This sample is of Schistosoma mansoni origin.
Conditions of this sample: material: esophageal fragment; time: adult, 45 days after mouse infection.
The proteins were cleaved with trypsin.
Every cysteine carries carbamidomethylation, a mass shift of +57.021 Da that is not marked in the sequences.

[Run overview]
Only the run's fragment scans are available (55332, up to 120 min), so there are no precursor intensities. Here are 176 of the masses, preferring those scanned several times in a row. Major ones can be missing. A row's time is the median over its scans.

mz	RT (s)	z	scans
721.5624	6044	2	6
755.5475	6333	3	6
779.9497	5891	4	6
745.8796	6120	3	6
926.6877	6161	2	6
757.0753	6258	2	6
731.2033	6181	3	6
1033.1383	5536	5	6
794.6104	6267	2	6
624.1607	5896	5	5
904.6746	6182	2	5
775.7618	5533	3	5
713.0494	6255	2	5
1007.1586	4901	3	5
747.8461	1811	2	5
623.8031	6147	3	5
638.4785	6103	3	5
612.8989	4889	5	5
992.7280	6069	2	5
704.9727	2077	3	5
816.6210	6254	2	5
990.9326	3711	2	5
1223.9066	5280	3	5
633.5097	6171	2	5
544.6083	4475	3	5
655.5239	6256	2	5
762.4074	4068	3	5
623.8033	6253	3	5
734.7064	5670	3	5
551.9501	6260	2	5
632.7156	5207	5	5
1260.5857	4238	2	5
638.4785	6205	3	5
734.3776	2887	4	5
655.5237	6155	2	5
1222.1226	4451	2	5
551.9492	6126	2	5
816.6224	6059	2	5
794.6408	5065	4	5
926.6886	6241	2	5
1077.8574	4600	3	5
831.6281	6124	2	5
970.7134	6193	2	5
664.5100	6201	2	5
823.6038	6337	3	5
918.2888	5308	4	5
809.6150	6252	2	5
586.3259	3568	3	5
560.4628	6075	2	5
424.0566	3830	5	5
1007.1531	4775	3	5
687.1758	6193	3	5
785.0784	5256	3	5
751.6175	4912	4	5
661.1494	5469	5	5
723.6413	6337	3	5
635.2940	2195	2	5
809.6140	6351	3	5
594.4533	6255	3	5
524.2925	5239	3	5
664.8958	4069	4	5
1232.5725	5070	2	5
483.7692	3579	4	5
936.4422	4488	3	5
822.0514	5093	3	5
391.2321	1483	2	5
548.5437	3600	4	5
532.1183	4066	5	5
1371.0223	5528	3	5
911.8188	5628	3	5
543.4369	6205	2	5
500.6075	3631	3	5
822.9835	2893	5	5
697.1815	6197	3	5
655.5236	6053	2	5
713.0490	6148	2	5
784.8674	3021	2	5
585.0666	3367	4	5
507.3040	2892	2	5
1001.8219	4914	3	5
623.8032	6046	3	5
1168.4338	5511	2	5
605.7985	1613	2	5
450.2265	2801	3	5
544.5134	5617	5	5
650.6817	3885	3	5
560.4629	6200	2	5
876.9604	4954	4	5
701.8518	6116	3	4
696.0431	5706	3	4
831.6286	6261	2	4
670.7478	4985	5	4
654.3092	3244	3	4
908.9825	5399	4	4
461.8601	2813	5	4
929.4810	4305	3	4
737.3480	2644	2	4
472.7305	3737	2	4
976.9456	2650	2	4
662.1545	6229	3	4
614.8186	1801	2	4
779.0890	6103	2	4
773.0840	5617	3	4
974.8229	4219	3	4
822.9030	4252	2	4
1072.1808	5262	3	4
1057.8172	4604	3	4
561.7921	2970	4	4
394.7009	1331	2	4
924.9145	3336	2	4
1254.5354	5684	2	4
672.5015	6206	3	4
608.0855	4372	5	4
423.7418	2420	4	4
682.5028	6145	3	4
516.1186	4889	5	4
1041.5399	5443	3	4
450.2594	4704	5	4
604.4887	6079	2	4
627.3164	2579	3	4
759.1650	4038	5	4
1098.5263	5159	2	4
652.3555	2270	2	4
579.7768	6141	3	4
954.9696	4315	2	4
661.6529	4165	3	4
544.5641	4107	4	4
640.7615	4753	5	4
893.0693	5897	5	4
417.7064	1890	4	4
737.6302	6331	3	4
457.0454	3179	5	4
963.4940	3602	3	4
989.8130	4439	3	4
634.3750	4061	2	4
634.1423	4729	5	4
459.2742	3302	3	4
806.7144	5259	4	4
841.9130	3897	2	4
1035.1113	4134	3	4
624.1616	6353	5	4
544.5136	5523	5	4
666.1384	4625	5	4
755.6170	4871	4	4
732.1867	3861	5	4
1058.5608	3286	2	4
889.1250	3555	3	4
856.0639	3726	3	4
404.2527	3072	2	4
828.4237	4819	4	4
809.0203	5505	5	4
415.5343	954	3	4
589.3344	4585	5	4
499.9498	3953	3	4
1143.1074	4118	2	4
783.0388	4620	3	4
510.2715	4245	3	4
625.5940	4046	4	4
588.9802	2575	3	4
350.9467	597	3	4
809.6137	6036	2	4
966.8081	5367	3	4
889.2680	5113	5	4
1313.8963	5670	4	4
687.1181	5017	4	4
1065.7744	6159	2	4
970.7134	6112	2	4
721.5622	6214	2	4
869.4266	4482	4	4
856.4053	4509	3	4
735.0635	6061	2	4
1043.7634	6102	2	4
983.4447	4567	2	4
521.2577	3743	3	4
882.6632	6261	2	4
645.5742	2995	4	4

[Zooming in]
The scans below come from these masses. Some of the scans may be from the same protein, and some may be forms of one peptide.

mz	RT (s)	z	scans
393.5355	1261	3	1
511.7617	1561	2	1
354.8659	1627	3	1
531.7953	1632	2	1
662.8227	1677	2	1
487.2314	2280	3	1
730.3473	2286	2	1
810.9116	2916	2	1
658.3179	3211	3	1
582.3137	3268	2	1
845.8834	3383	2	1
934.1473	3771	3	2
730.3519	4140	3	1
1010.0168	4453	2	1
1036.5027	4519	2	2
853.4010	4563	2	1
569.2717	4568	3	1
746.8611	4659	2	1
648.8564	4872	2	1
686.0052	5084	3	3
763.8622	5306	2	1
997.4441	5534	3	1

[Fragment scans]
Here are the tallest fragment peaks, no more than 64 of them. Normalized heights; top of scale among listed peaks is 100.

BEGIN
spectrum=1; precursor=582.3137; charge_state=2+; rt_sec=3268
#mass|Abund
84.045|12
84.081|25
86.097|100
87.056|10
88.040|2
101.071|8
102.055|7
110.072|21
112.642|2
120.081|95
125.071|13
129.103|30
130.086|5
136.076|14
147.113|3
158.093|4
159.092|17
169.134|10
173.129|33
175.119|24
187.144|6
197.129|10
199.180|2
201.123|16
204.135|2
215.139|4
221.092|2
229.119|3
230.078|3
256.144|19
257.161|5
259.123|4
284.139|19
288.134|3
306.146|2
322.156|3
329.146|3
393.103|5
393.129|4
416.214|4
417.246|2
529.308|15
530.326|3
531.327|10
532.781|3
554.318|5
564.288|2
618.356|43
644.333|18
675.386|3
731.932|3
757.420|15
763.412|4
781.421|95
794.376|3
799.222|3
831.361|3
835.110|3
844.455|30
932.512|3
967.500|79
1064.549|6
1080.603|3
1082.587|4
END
Candidates, best first:
1. VPWYSGLSVR (99%)
Protein: Putative steroidogenic acute regulatory protein (A0A3Q0KMQ6)
Fragment ions: 86.097 = immonium L/I; 136.076 = immonium Y; 158.093 = y1-NH3; 159.092 = immonium W; 169.134 = a2; 173.129 = int. LS-CO; 175.119 = y1; 197.129 = b2; 201.123 = int. LS; 256.144 = int. PW-CO; 257.161 = y2-NH3; 284.139 = int. PW; 531.327 = y5; 532.781 = y9 2+; 618.356 = y6; 763.412 = y7-H2O; 781.421 = y7; 967.500 = y8; 1064.549 = y9
Apparently also in the isolation window: DGFSLDSGPLR/2 at m/z 582.29, with 529.308 = y5; 644.333 = y6; 757.420 = y7; 844.455 = y8

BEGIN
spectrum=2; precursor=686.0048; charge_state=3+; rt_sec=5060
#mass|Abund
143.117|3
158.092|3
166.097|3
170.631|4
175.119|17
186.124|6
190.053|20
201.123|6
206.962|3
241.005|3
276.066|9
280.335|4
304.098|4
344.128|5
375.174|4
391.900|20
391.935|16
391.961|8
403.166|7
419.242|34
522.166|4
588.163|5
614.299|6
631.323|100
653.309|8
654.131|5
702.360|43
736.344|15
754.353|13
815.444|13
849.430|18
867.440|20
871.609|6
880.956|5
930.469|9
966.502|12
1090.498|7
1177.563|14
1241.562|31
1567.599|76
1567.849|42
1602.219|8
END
Candidates, best first:
1. (ac)-M(ox)NVLHTIVCDIAPDMLR (99%)
Protein: CDGSH iron-sulfur domain-containing protein 2 homologue (Q15ES6)
Fragment ions: 158.092 = y1-NH3; 175.119 = y1; 190.053 = b1; 276.066 = int. CD; 304.098 = b2; 344.128 = int. PDM; 375.174 = a3; 403.166 = b3; 419.242 = y3; 614.299 = y5-NH3; 631.323 = y5; 653.309 = b5; 702.360 = y6; 736.344 = b6-H2O; 754.353 = b6; 815.444 = y7; 849.430 = b7-H2O; 867.440 = b7; 930.469 = y8; 966.502 = b8; 1090.498 = y9; 1177.563 = b10-CH4SO; 1241.562 = b10

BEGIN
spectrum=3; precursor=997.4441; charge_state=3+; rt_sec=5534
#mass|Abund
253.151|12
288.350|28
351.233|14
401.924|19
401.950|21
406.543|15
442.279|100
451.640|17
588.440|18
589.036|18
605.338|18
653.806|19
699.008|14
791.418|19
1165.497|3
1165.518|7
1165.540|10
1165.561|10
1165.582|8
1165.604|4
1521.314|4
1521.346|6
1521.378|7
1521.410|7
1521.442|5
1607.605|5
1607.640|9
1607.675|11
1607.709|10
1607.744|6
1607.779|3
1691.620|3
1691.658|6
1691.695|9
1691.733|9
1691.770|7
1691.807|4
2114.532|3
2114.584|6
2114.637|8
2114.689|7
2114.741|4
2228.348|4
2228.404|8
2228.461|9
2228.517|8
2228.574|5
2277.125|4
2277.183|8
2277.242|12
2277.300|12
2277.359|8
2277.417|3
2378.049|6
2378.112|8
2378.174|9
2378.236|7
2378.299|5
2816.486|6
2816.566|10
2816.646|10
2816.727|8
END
Candidates, best first:
1. QM(ox)VENSFESFYNWFDSTAWYPLGR (60%)
Protein: dolichyl-diphosphooligosaccharide--protein glycotransferase (G4LZ93), if the peptide is right
Fragment ions: 442.279 = y4; 605.338 = y5; 791.418 = y6; 1165.561 = y10

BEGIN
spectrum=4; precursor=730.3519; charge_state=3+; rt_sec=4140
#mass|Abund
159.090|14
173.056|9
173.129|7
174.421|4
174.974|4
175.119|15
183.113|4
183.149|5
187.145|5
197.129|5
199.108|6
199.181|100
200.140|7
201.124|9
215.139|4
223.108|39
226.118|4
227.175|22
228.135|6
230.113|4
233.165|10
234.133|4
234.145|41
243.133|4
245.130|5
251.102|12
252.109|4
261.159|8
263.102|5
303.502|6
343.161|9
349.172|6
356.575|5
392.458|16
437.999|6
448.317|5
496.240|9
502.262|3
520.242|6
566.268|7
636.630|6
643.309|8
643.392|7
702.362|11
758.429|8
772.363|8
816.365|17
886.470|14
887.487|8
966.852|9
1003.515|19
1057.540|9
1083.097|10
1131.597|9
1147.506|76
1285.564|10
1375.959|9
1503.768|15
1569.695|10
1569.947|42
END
Candidates, best first:
1. IISYSNINHPFMEFFDSK (90%)
Protein: Neural proliferation differentiation and control protein (A0A5K4FBA6)
Fragment ions: 199.181 = a2; 227.175 = b2; 234.145 = y2; 349.172 = y3; 496.240 = y4; 643.309 = y5; 1147.506 = y9

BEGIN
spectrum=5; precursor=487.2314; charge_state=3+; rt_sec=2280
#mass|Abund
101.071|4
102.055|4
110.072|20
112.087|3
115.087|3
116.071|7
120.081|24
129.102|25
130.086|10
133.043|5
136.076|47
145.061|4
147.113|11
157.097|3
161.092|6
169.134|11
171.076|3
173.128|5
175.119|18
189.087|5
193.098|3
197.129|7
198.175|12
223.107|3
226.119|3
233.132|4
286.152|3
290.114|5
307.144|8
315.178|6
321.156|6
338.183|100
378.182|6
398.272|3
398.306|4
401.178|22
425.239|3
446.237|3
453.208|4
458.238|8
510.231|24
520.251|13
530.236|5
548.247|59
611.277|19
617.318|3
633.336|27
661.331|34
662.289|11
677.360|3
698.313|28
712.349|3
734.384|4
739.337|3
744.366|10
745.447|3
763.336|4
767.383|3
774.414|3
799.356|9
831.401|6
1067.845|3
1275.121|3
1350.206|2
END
Candidates, best first:
1. ERDFLTSTGDYR (99%)
Protein: dolichyl-diphosphooligosaccharide--protein glycotransferase (G4LZ93)
Fragment ions: 102.055 = a1; 112.087 = immonium R-NH3; 120.081 = immonium F; 136.076 = immonium Y; 161.092 = int. TS-CO; 171.076 = int. TS-H2O; 175.119 = y1; 189.087 = int. TS; 286.152 = b2; 321.156 = y2-NH3; 338.183 = y2; 401.178 = b3; 453.208 = y3; 510.231 = y4; 520.251 = a4; 530.236 = b4-H2O; 548.247 = b4; 611.277 = y5; 633.336 = a5; 661.331 = b5; 698.313 = y6; 744.366 = b6-H2O; 799.356 = y7; 831.401 = b7-H2O

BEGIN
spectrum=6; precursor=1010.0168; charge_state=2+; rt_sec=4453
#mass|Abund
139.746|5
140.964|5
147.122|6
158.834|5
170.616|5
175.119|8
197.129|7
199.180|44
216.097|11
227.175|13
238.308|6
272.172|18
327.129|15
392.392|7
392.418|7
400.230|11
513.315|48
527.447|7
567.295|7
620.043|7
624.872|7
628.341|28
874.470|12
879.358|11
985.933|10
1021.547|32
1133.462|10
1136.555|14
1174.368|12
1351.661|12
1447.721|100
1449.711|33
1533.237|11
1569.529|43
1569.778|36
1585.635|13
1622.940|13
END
Candidates, best first:
1. LIENTPVDDFFVDIQPR at M+1 (98%)
Protein: Putative steroidogenic acute regulatory protein (A0A3Q0KMQ6)
Fragment ions: 175.119 = y1; 197.129 = int. PV; 199.180 = a2; 216.097 = int. NT; 227.175 = b2; 272.172 = y2; 400.230 = y3; 513.315 = y4; 628.341 = y5; 874.470 = y7; 1021.547 = y8; 1447.721 = y12

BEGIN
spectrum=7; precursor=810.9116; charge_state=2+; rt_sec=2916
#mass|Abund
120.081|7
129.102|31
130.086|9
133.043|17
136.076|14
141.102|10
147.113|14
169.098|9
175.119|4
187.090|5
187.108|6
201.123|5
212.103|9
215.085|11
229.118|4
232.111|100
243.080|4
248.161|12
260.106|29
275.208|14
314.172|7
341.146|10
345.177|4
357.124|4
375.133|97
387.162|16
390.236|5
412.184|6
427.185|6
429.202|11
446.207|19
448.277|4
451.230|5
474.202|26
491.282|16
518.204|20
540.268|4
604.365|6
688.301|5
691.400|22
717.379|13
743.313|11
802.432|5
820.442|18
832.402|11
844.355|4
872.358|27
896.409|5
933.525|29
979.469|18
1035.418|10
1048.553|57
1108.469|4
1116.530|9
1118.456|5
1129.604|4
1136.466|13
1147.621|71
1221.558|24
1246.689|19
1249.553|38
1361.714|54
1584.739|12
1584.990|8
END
Candidates, best first:
1. CVDVVDIESITDKK (99%)
Protein: CDGSH iron-sulfur domain-containing protein 2 homologue (Q15ES6)
Fragment ions: 129.102 = y1-H2O; 130.086 = y1-NH3; 133.043 = a1; 147.113 = y1; 201.123 = int. SI; 229.118 = int. DI; 232.111 = a2; 260.106 = b2; 275.208 = y2; 314.172 = int. VDV; 345.177 = int. TDK; 357.124 = b3-H2O; 375.133 = b3; 390.236 = y3; 429.202 = int. DVVD; 446.207 = a4; 474.202 = b4; 491.282 = y4; 604.365 = y5; 688.301 = b6; 691.400 = y6; 802.432 = y7-H2O; 820.442 = y7; 933.525 = y8; 1048.553 = y9; 1129.604 = y10-H2O; 1147.621 = y10; 1246.689 = y11; 1361.714 = y12

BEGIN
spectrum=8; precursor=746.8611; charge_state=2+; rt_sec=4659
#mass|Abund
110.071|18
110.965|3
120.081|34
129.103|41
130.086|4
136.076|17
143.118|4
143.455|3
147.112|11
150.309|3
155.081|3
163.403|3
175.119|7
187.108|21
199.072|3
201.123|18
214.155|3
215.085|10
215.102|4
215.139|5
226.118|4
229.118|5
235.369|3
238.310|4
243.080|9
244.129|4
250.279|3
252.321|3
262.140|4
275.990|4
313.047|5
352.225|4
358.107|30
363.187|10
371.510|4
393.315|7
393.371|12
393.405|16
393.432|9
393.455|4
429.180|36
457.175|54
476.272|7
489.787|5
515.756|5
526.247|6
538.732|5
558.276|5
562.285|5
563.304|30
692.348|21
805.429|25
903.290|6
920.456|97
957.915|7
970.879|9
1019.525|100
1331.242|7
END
Against scan 7, the neutral mass is about 128.10 Da lighter. Shared peaks include scan 7's y1. Shifted by that mass: that scan's y3 to 262.140 (y2 here), y4 to 363.187 (y3 here), y5 to 476.272 (y4 here), y6 to 563.304 (y5 here), y7 to 692.348 (y6 here).
Candidates, best first:
1. CVDVVDIESITDK (99%)
Protein: CDGSH iron-sulfur domain-containing protein 2 homologue (Q15ES6)
Fragment ions: 129.103 = y1-H2O; 130.086 = y1-NH3; 147.112 = y1; 244.129 = y2-H2O; 262.140 = y2; 363.187 = y3; 476.272 = y4; 563.304 = y5; 692.348 = y6; 805.429 = y7; 920.456 = y8; 1019.525 = y9

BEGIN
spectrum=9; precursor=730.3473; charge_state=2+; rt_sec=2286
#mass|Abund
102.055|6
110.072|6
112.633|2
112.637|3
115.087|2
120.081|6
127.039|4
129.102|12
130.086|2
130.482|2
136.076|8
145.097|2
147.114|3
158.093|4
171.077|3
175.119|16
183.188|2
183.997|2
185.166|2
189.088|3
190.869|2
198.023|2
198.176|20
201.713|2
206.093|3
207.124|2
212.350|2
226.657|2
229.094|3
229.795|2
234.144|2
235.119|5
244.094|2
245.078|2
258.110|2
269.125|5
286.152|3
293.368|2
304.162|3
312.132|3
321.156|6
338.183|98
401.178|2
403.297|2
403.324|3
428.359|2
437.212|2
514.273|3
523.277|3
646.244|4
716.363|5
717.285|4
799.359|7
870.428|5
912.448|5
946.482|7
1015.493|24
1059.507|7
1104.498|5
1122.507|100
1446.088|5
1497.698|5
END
The same neutral mass as scan 5, at another charge and at about the same time. The peaks in common include scan 5's b2, b3, y1, y2 and y7.
Candidates, best first:
1. ERDFLTSTGDYR (99%)
Protein: dolichyl-diphosphooligosaccharide--protein glycotransferase (G4LZ93)
Fragment ions: 102.055 = a1; 120.081 = immonium F; 136.076 = immonium Y; 158.093 = y1-NH3; 171.077 = int. TS-H2O; 175.119 = y1; 189.088 = int. TS; 269.125 = b2-NH3; 286.152 = b2; 321.156 = y2-NH3; 338.183 = y2; 401.178 = b3; 799.359 = y7; 912.448 = y8; 1059.507 = y9; 1104.498 = b10-H2O; 1122.507 = b10

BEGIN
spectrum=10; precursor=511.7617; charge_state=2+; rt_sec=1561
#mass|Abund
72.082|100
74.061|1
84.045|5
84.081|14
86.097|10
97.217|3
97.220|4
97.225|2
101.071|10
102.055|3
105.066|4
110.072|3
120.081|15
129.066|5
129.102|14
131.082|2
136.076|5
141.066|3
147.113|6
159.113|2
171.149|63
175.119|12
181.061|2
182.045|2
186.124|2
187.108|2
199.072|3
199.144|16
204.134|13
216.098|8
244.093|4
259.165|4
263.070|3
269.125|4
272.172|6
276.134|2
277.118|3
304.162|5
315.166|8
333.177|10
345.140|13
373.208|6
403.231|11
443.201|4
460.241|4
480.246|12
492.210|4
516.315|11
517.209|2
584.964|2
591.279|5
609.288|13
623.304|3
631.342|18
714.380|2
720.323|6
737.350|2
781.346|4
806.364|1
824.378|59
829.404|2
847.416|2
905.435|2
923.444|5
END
Candidates, best first:
1. VVSQEFEGK (99%)
Protein: BolA-like protein (A0A5K4F8R5)
Fragment ions: 72.082 = immonium V; 84.045 = immonium E-H2O; 84.081 = immonium K-NH3; 101.071 = immonium Q; 102.055 = immonium E; 120.081 = immonium F; 129.102 = y1-H2O; 147.113 = y1; 171.149 = a2; 186.124 = y2-H2O; 187.108 = y2-NH3; 199.144 = b2; 204.134 = y2; 216.098 = int. SQ; 277.118 = int. EF; 315.166 = y3-H2O; 333.177 = y3; 345.140 = int. SQE; 480.246 = y4; 492.210 = int. SQEF; 591.279 = y5-H2O; 609.288 = y5; 720.323 = y6-NH3; 737.350 = y6; 806.364 = y7-H2O; 824.378 = y7; 905.435 = y8-H2O; 923.444 = y8

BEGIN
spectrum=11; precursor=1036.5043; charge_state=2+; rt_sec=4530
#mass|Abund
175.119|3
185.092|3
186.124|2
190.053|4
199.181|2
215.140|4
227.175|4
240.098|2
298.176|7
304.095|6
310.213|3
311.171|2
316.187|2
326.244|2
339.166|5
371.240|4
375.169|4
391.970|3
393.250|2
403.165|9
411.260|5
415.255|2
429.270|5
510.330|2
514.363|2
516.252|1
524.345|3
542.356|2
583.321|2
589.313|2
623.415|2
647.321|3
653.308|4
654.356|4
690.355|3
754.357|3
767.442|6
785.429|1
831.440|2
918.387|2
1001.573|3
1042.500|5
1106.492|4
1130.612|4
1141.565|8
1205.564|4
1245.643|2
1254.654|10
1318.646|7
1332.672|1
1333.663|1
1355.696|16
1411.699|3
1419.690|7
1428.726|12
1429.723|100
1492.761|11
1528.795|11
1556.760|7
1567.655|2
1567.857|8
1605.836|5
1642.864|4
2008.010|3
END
Against scan 2, this peptide measures about 16.00 Da heavier. Shared peaks include scan 2's b1, b2, b3, b5, b6 and y1. Moved by the same mass: that scan's y5 to 647.321, y7 to 831.440, y9 to 1106.492.
Candidates, best first:
1. (ac)-M(ox)NVLHTIVCDIAPDM(ox)LR (99%)
Protein: CDGSH iron-sulfur domain-containing protein 2 homologue (Q15ES6)
Fragment ions: 175.119 = y1; 190.053 = b1; 240.098 = b2-CH4SO; 304.095 = b2; 339.166 = b3-CH4SO; 371.240 = y3-CH4SO; 375.169 = a3; 403.165 = b3; 516.252 = b4; 583.321 = y5-CH4SO; 589.313 = b5-CH4SO; 647.321 = y5; 653.308 = b5; 654.356 = y6-CH4SO; 690.355 = b6-CH4SO; 754.357 = b6; 767.442 = y7-CH4SO; 831.440 = y7; 1042.500 = y9-CH4SO; 1106.492 = y9; 1141.565 = y10-CH4SO; 1205.564 = y10; 1254.654 = y11-CH4SO; 1318.646 = y11; 1355.696 = y12-CH4SO; 1419.690 = y12; 1492.761 = y13-CH4SO; 1556.760 = y13; 1605.836 = y14-CH4SO

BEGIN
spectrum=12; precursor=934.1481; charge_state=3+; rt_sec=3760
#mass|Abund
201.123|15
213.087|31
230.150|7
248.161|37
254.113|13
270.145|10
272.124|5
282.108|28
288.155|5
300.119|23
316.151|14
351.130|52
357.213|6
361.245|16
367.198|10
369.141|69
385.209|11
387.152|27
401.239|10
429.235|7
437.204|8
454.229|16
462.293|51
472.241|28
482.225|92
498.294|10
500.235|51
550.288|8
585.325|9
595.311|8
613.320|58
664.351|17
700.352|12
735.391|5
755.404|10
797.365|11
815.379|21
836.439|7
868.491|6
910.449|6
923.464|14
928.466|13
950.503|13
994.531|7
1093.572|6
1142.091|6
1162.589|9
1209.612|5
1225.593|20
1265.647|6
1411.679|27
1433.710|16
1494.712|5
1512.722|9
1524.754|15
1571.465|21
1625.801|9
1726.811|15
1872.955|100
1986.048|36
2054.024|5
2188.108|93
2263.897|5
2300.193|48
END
Candidates, best first: no peptide assigned

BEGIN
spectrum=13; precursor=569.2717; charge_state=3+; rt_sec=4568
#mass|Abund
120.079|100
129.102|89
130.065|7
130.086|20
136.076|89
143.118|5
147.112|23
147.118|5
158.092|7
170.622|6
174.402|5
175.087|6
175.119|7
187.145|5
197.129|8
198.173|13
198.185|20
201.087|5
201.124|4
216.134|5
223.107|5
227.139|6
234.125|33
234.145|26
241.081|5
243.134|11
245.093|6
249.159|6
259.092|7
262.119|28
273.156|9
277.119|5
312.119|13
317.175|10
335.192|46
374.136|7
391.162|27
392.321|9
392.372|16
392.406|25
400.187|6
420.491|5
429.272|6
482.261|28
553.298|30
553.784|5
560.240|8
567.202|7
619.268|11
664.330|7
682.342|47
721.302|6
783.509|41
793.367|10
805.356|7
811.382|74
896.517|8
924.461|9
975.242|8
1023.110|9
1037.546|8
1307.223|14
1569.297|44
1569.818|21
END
Candidates, best first:
1. NFELDYLEEAFTSK (99%)
Protein: dolichyl-diphosphooligosaccharide--protein glycotransferase (G4LZ93)
Fragment ions: 120.079 = immonium F; 129.102 = y1-H2O; 130.086 = y1-NH3; 136.076 = immonium Y; 147.112 = y1; 201.087 = int. EA; 216.134 = y2-H2O; 234.125 = a2; 234.145 = y2; 241.081 = int. EE-H2O; 243.134 = int. EL; 245.093 = b2-NH3; 259.092 = int. EE; 262.119 = b2; 277.119 = int. FE; 335.192 = y3; 374.136 = b3-NH3; 391.162 = b3; 482.261 = y4; 553.298 = y5; 619.268 = b5; 664.330 = y6-H2O; 682.342 = y6; 793.367 = y7-H2O; 811.382 = y7; 924.461 = y8

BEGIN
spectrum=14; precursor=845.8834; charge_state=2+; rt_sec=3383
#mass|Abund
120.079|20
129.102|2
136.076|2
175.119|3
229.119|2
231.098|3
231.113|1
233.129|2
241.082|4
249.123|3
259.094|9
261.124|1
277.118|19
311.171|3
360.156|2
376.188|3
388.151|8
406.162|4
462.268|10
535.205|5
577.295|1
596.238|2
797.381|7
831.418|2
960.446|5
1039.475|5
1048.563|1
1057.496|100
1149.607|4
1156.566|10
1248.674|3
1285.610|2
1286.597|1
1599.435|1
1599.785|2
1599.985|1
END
Candidates, best first:
1. EEFEVPYGYDSISR (99%)
Protein: Neural proliferation differentiation and control protein (A0A5K4FBA6)
Fragment ions: 120.079 = immonium F; 136.076 = immonium Y; 175.119 = y1; 229.119 = int. EV; 231.098 = a2; 233.129 = int. PY-CO; 241.082 = b2-H2O; 249.123 = int. EF-CO; 259.094 = b2; 261.124 = int. PY; 277.118 = int. EF; 376.188 = int. FEV; 388.151 = b3-H2O; 406.162 = b3; 462.268 = y4; 535.205 = b4; 577.295 = y5; 596.238 = int. PYGYD; 797.381 = y7; 960.446 = y8; 1057.496 = y9; 1156.566 = y10; 1285.610 = y11

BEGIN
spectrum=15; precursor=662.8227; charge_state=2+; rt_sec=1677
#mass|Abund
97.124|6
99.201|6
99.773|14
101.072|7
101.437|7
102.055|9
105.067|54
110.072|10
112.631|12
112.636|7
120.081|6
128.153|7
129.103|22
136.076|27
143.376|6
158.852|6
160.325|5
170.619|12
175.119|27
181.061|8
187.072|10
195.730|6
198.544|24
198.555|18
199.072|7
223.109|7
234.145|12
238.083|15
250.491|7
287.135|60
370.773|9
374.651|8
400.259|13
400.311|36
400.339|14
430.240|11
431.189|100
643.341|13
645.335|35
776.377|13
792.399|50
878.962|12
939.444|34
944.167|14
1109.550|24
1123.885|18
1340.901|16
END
Candidates, best first:
1. SQAVYNAEEVSK (90%)
Protein: FERM domain-containing protein (A0A5K4F1E6)
Fragment ions: 101.072 = immonium Q; 102.055 = immonium E; 129.103 = y1-H2O; 136.076 = immonium Y; 199.072 = b2-NH3; 234.145 = y2; 287.135 = b3; 776.377 = y7; 939.444 = y8; 1109.550 = y10

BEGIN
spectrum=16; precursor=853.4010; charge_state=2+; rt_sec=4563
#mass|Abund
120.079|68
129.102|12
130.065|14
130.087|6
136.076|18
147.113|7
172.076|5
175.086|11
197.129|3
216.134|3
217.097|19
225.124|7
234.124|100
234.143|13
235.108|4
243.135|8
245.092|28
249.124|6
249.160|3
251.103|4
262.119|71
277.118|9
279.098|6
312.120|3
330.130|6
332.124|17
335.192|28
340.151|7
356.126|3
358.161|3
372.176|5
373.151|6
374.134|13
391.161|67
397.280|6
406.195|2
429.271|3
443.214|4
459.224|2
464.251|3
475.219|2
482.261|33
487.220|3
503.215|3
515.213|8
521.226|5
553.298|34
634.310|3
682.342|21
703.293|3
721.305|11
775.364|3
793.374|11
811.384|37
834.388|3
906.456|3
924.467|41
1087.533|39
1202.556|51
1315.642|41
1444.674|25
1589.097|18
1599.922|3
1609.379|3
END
The same neutral mass as scan 13, in a different charge state and at about the same time. The peaks in common include scan 13's y1, y2, y3, y4, y5, y6, y7 and y8.
Candidates, best first:
1. NFELDYLEEAFTSK (99%)
Protein: dolichyl-diphosphooligosaccharide--protein glycotransferase (G4LZ93)
Fragment ions: 120.079 = immonium F; 129.102 = y1-H2O; 130.087 = y1-NH3; 136.076 = immonium Y; 147.113 = y1; 216.134 = y2-H2O; 225.124 = int. EL-H2O; 234.124 = a2; 234.143 = y2; 243.135 = int. EL; 245.092 = b2-NH3; 249.124 = int. FT; 251.103 = int. DY-CO; 262.119 = b2; 277.118 = int. FE; 279.098 = int. DY; 312.120 = int. EEA-H2O; 330.130 = int. EEA; 335.192 = y3; 340.151 = int. ELD-H2O; 358.161 = int. ELD; 372.176 = int. LEE; 373.151 = b3-H2O; 374.134 = b3-NH3; 391.161 = b3; 406.195 = y7 2+; 443.214 = int. LEEA; 464.251 = y4-H2O; 482.261 = y4; 487.220 = b4-NH3; 521.226 = int. ELDY; 553.298 = y5; 682.342 = y6; 793.374 = y7-H2O; 811.384 = y7; 906.456 = y8-H2O; 924.467 = y8; 1087.533 = y9; 1202.556 = y10; 1315.642 = y11; 1444.674 = y12

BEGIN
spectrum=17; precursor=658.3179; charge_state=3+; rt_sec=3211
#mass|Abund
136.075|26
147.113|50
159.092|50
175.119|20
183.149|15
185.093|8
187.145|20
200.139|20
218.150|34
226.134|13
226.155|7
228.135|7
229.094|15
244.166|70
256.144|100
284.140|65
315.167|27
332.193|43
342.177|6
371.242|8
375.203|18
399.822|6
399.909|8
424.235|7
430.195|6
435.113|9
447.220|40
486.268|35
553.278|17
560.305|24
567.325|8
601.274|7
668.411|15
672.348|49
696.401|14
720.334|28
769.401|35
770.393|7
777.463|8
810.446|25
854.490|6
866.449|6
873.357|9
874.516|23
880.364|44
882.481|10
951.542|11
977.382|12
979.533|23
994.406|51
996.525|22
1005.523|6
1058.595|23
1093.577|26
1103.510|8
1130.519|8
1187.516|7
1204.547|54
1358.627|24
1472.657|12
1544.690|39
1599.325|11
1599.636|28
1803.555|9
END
Candidates, best first:
1. PWTLRDPLNCCLDNAK (99%)
Protein: Uncharacterized protein (A0AA82N108)
Fragment ions: 147.113 = y1; 159.092 = immonium W; 200.139 = y2-H2O; 218.150 = y2; 228.135 = int. LN; 256.144 = a2; 284.140 = b2; 315.167 = y3-NH3; 332.193 = y3; 371.242 = int. TLR; 430.195 = y4-NH3; 435.113 = int. NCC; 447.220 = y4; 486.268 = int. TLRD; 560.305 = y5; 720.334 = y6; 769.401 = b6; 866.449 = b7; 880.364 = y7; 951.542 = a8; 977.382 = y8-NH3; 979.533 = b8; 994.406 = y8; 1093.577 = b9; 1187.516 = y10-NH3; 1204.547 = y10

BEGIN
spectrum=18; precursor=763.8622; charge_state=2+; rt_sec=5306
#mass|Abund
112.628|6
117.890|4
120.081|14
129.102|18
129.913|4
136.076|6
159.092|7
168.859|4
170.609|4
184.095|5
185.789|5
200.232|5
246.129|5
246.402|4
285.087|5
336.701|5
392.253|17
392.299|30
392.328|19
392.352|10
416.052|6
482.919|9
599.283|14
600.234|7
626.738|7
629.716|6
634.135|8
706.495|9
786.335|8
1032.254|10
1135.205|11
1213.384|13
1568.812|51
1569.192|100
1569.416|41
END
Candidates, best first: unknown

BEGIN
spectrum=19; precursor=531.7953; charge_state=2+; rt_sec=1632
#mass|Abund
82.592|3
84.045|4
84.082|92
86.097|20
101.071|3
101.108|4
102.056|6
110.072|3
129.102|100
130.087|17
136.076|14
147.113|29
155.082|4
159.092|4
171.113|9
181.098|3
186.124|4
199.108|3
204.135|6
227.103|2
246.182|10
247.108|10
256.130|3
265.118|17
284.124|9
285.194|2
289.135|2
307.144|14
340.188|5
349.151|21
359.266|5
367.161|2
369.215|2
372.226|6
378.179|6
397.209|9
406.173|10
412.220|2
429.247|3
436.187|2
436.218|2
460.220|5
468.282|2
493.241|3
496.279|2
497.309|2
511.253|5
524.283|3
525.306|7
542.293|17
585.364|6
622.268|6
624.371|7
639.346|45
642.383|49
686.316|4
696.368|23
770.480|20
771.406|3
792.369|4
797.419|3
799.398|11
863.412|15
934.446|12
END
Candidates, best first:
1. EYKGPEIVK (99%)
Protein: Cytochrome c oxidase assembly protein COX16 homolog, mitochondrial (G4VTM3)
Fragment ions: 84.045 = immonium E-H2O; 84.082 = immonium K-NH3; 86.097 = immonium L/I; 101.108 = immonium K; 102.056 = a1; 129.102 = y1-H2O; 130.087 = y1-NH3; 136.076 = immonium Y; 147.113 = y1; 246.182 = y2; 265.118 = a2; 284.124 = int. GPE; 340.188 = int. PEI; 359.266 = y3; 397.209 = int. GPEI; 412.220 = int. KGPE; 460.220 = b4-H2O; 585.364 = y5; 624.371 = y6-H2O; 642.383 = y6; 686.316 = b6-H2O; 770.480 = y7; 799.398 = b7-H2O

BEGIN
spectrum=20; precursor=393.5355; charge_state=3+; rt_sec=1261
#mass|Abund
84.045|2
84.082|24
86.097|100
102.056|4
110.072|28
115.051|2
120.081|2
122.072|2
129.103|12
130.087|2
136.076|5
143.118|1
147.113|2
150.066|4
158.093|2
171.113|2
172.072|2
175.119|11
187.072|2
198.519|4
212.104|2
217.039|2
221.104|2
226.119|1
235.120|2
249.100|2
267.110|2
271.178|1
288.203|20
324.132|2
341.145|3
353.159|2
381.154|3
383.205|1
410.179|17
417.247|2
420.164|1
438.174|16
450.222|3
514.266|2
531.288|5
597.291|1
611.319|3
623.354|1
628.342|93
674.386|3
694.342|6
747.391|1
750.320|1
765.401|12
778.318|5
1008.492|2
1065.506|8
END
Candidates, best first:
1. IGGGEHPNEIR (99%)
Protein: dolichyl-diphosphooligosaccharide--protein glycotransferase (G4LZ93)
Fragment ions: 84.045 = immonium E-H2O; 86.097 = immonium L/I; 102.056 = immonium E; 110.072 = immonium H; 115.051 = int. GG; 143.118 = a2; 158.093 = y1-NH3; 171.113 = b2; 172.072 = int. GGG; 175.119 = y1; 187.072 = int. GE; 212.104 = int. PN; 235.120 = int. HP; 249.100 = int. EH-H2O; 267.110 = int. EH; 271.178 = y2-NH3; 288.203 = y2; 324.132 = int. GEH; 341.145 = int. PNE; 381.154 = int. GGEH; 383.205 = y6 2+; 417.247 = y3; 514.266 = y4-NH3; 531.288 = y4; 611.319 = y5-NH3; 628.342 = y5; 747.391 = y6-H2O; 765.401 = y6; 1008.492 = y9; 1065.506 = y10

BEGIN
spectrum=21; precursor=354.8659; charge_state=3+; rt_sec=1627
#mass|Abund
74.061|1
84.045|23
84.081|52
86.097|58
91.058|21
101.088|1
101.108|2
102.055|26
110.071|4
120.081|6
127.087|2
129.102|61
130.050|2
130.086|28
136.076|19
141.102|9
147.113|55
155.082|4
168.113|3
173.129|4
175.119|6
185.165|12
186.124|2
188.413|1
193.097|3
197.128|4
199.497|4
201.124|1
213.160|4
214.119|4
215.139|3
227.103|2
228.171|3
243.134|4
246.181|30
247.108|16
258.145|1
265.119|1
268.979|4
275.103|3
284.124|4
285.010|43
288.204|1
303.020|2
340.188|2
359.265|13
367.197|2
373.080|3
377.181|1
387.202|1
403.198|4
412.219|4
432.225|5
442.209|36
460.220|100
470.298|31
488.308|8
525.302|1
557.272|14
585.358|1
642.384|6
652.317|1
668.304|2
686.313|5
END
Same neutral mass as scan 19, at another charge and at about the same time. Shared peaks include scan 19's y1, y2, y3, y5 and y6.
Candidates, best first:
1. EYKGPEIVK (99%)
Protein: Cytochrome c oxidase assembly protein COX16 homolog, mitochondrial (G4VTM3)
Fragment ions: 74.061 = y1 2+; 84.045 = immonium E-H2O; 84.081 = immonium K-NH3; 86.097 = immonium L/I; 101.108 = immonium K; 102.055 = a1; 127.087 = int. GP-CO; 129.102 = y1-H2O; 130.086 = y1-NH3; 136.076 = immonium Y; 147.113 = y1; 155.082 = int. GP; 185.165 = int. IV-CO; 186.124 = int. KG; 213.160 = int. IV; 215.139 = int. EI-CO; 227.103 = int. PE; 228.171 = y2-H2O; 243.134 = int. EI; 246.181 = y2; 265.119 = a2; 275.103 = b2-H2O; 284.124 = int. GPE; 340.188 = int. PEI; 359.265 = y3; 403.198 = b3-H2O; 412.219 = int. KGPE; 460.220 = b4-H2O; 470.298 = y4-H2O; 488.308 = y4; 557.272 = b5-H2O; 585.358 = y5; 642.384 = y6; 686.313 = b6-H2O

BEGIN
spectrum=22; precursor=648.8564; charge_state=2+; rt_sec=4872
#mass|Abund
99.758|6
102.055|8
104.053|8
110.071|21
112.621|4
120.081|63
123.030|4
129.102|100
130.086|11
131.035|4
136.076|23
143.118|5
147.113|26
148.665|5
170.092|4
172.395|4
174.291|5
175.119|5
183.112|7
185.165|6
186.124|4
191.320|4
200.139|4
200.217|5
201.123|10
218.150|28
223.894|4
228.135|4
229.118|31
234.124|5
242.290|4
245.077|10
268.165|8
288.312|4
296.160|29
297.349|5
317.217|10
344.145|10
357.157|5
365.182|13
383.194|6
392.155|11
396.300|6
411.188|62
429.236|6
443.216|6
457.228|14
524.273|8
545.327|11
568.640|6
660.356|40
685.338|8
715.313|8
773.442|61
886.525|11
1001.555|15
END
Candidates, best first:
1. (pyro)-QAIDLLDEVVAK (99%)
Protein: FERM domain-containing protein (A0A5K4F1E6)
Fragment ions: 102.055 = immonium E; 129.102 = y1-H2O; 130.086 = y1-NH3; 147.113 = y1; 200.139 = y2-H2O; 201.123 = y2-NH3; 218.150 = y2; 229.118 = int. ID; 245.077 = int. DE; 268.165 = a3; 296.160 = b3; 317.217 = y3; 344.145 = int. DEV; 383.194 = a4; 411.188 = b4; 443.216 = int. DEVV; 457.228 = int. DLLD; 524.273 = b5; 545.327 = y5; 660.356 = y6; 773.442 = y7; 886.525 = y8; 1001.555 = y9

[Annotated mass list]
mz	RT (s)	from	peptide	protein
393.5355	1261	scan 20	IGGGEHPNEIR	dolichyl-diphosphooligosaccharide--protein glycotransferase (G4LZ93)
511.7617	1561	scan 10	VVSQEFEGK	BolA-like protein (A0A5K4F8R5)
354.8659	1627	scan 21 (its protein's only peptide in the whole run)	EYKGPEIVK	Cytochrome c oxidase assembly protein COX16 homolog, mitochondrial (G4VTM3) (rests on one peptide)
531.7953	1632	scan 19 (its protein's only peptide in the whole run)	EYKGPEIVK	Cytochrome c oxidase assembly protein COX16 homolog, mitochondrial (G4VTM3) (rests on one peptide)
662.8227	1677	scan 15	SQAVYNAEEVSK	FERM domain-containing protein (A0A5K4F1E6)
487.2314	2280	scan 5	ERDFLTSTGDYR	dolichyl-diphosphooligosaccharide--protein glycotransferase (G4LZ93)
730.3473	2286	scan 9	ERDFLTSTGDYR	dolichyl-diphosphooligosaccharide--protein glycotransferase (G4LZ93)
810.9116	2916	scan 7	CVDVVDIESITDKK	CDGSH iron-sulfur domain-containing protein 2 homologue (Q15ES6)
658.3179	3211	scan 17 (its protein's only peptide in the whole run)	PWTLRDPLNCCLDNAK	Uncharacterized protein (A0AA82N108) (rests on one peptide)
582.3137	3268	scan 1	VPWYSGLSVR	Putative steroidogenic acute regulatory protein (A0A3Q0KMQ6)
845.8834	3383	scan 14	EEFEVPYGYDSISR	Neural proliferation differentiation and control protein (A0A5K4FBA6)
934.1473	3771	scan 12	unknown	-
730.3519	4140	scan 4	IISYSNINHPFMEFFDSK	Neural proliferation differentiation and control protein (A0A5K4FBA6)
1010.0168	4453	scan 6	LIENTPVDDFFVDIQPR at M+1	Putative steroidogenic acute regulatory protein (A0A3Q0KMQ6)
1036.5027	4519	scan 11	(ac)-M(ox)NVLHTIVCDIAPDM(ox)LR	CDGSH iron-sulfur domain-containing protein 2 homologue (Q15ES6)
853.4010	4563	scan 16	NFELDYLEEAFTSK	dolichyl-diphosphooligosaccharide--protein glycotransferase (G4LZ93)
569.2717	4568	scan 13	NFELDYLEEAFTSK	dolichyl-diphosphooligosaccharide--protein glycotransferase (G4LZ93)
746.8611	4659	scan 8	CVDVVDIESITDK	CDGSH iron-sulfur domain-containing protein 2 homologue (Q15ES6)
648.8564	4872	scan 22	(pyro)-QAIDLLDEVVAK	FERM domain-containing protein (A0A5K4F1E6)
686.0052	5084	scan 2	(ac)-M(ox)NVLHTIVCDIAPDMLR	CDGSH iron-sulfur domain-containing protein 2 homologue (Q15ES6)
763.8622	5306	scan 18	unknown	-
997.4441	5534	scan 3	QM(ox)VENSFESFYNWFDSTAWYPLGR (uncertain)	dolichyl-diphosphooligosaccharide--protein glycotransferase (G4LZ93), if the peptide is right

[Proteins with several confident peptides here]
- Scans 1 and 6: 2 peptides of Putative steroidogenic acute regulatory protein (A0A3Q0KMQ6). These scans cover residues 210-219 and 462-478 of its 534 residues.
- Scans 2, 7, 8 and 11: 3 peptides of CDGSH iron-sulfur domain-containing protein 2 homologue (Q15ES6). These scans cover residues 1-17 and 79-92 of its 132 residues.
- Scans 4 and 14: 2 peptides of Neural proliferation differentiation and control protein (A0A5K4FBA6). These scans cover residues 51-64 and 80-97 of its 351 residues.
- Scans 5, 9, 13, 16 and 20: 3 peptides of dolichyl-diphosphooligosaccharide--protein glycotransferase (G4LZ93). These scans cover residues 645-667 and 714-727 of its 772 residues. Scan 3 may belong here too.
- Scans 15 and 22: 2 peptides of FERM domain-containing protein (A0A5K4F1E6). These scans cover residues 1932-1943 and 2668-2679 of its 2934 residues.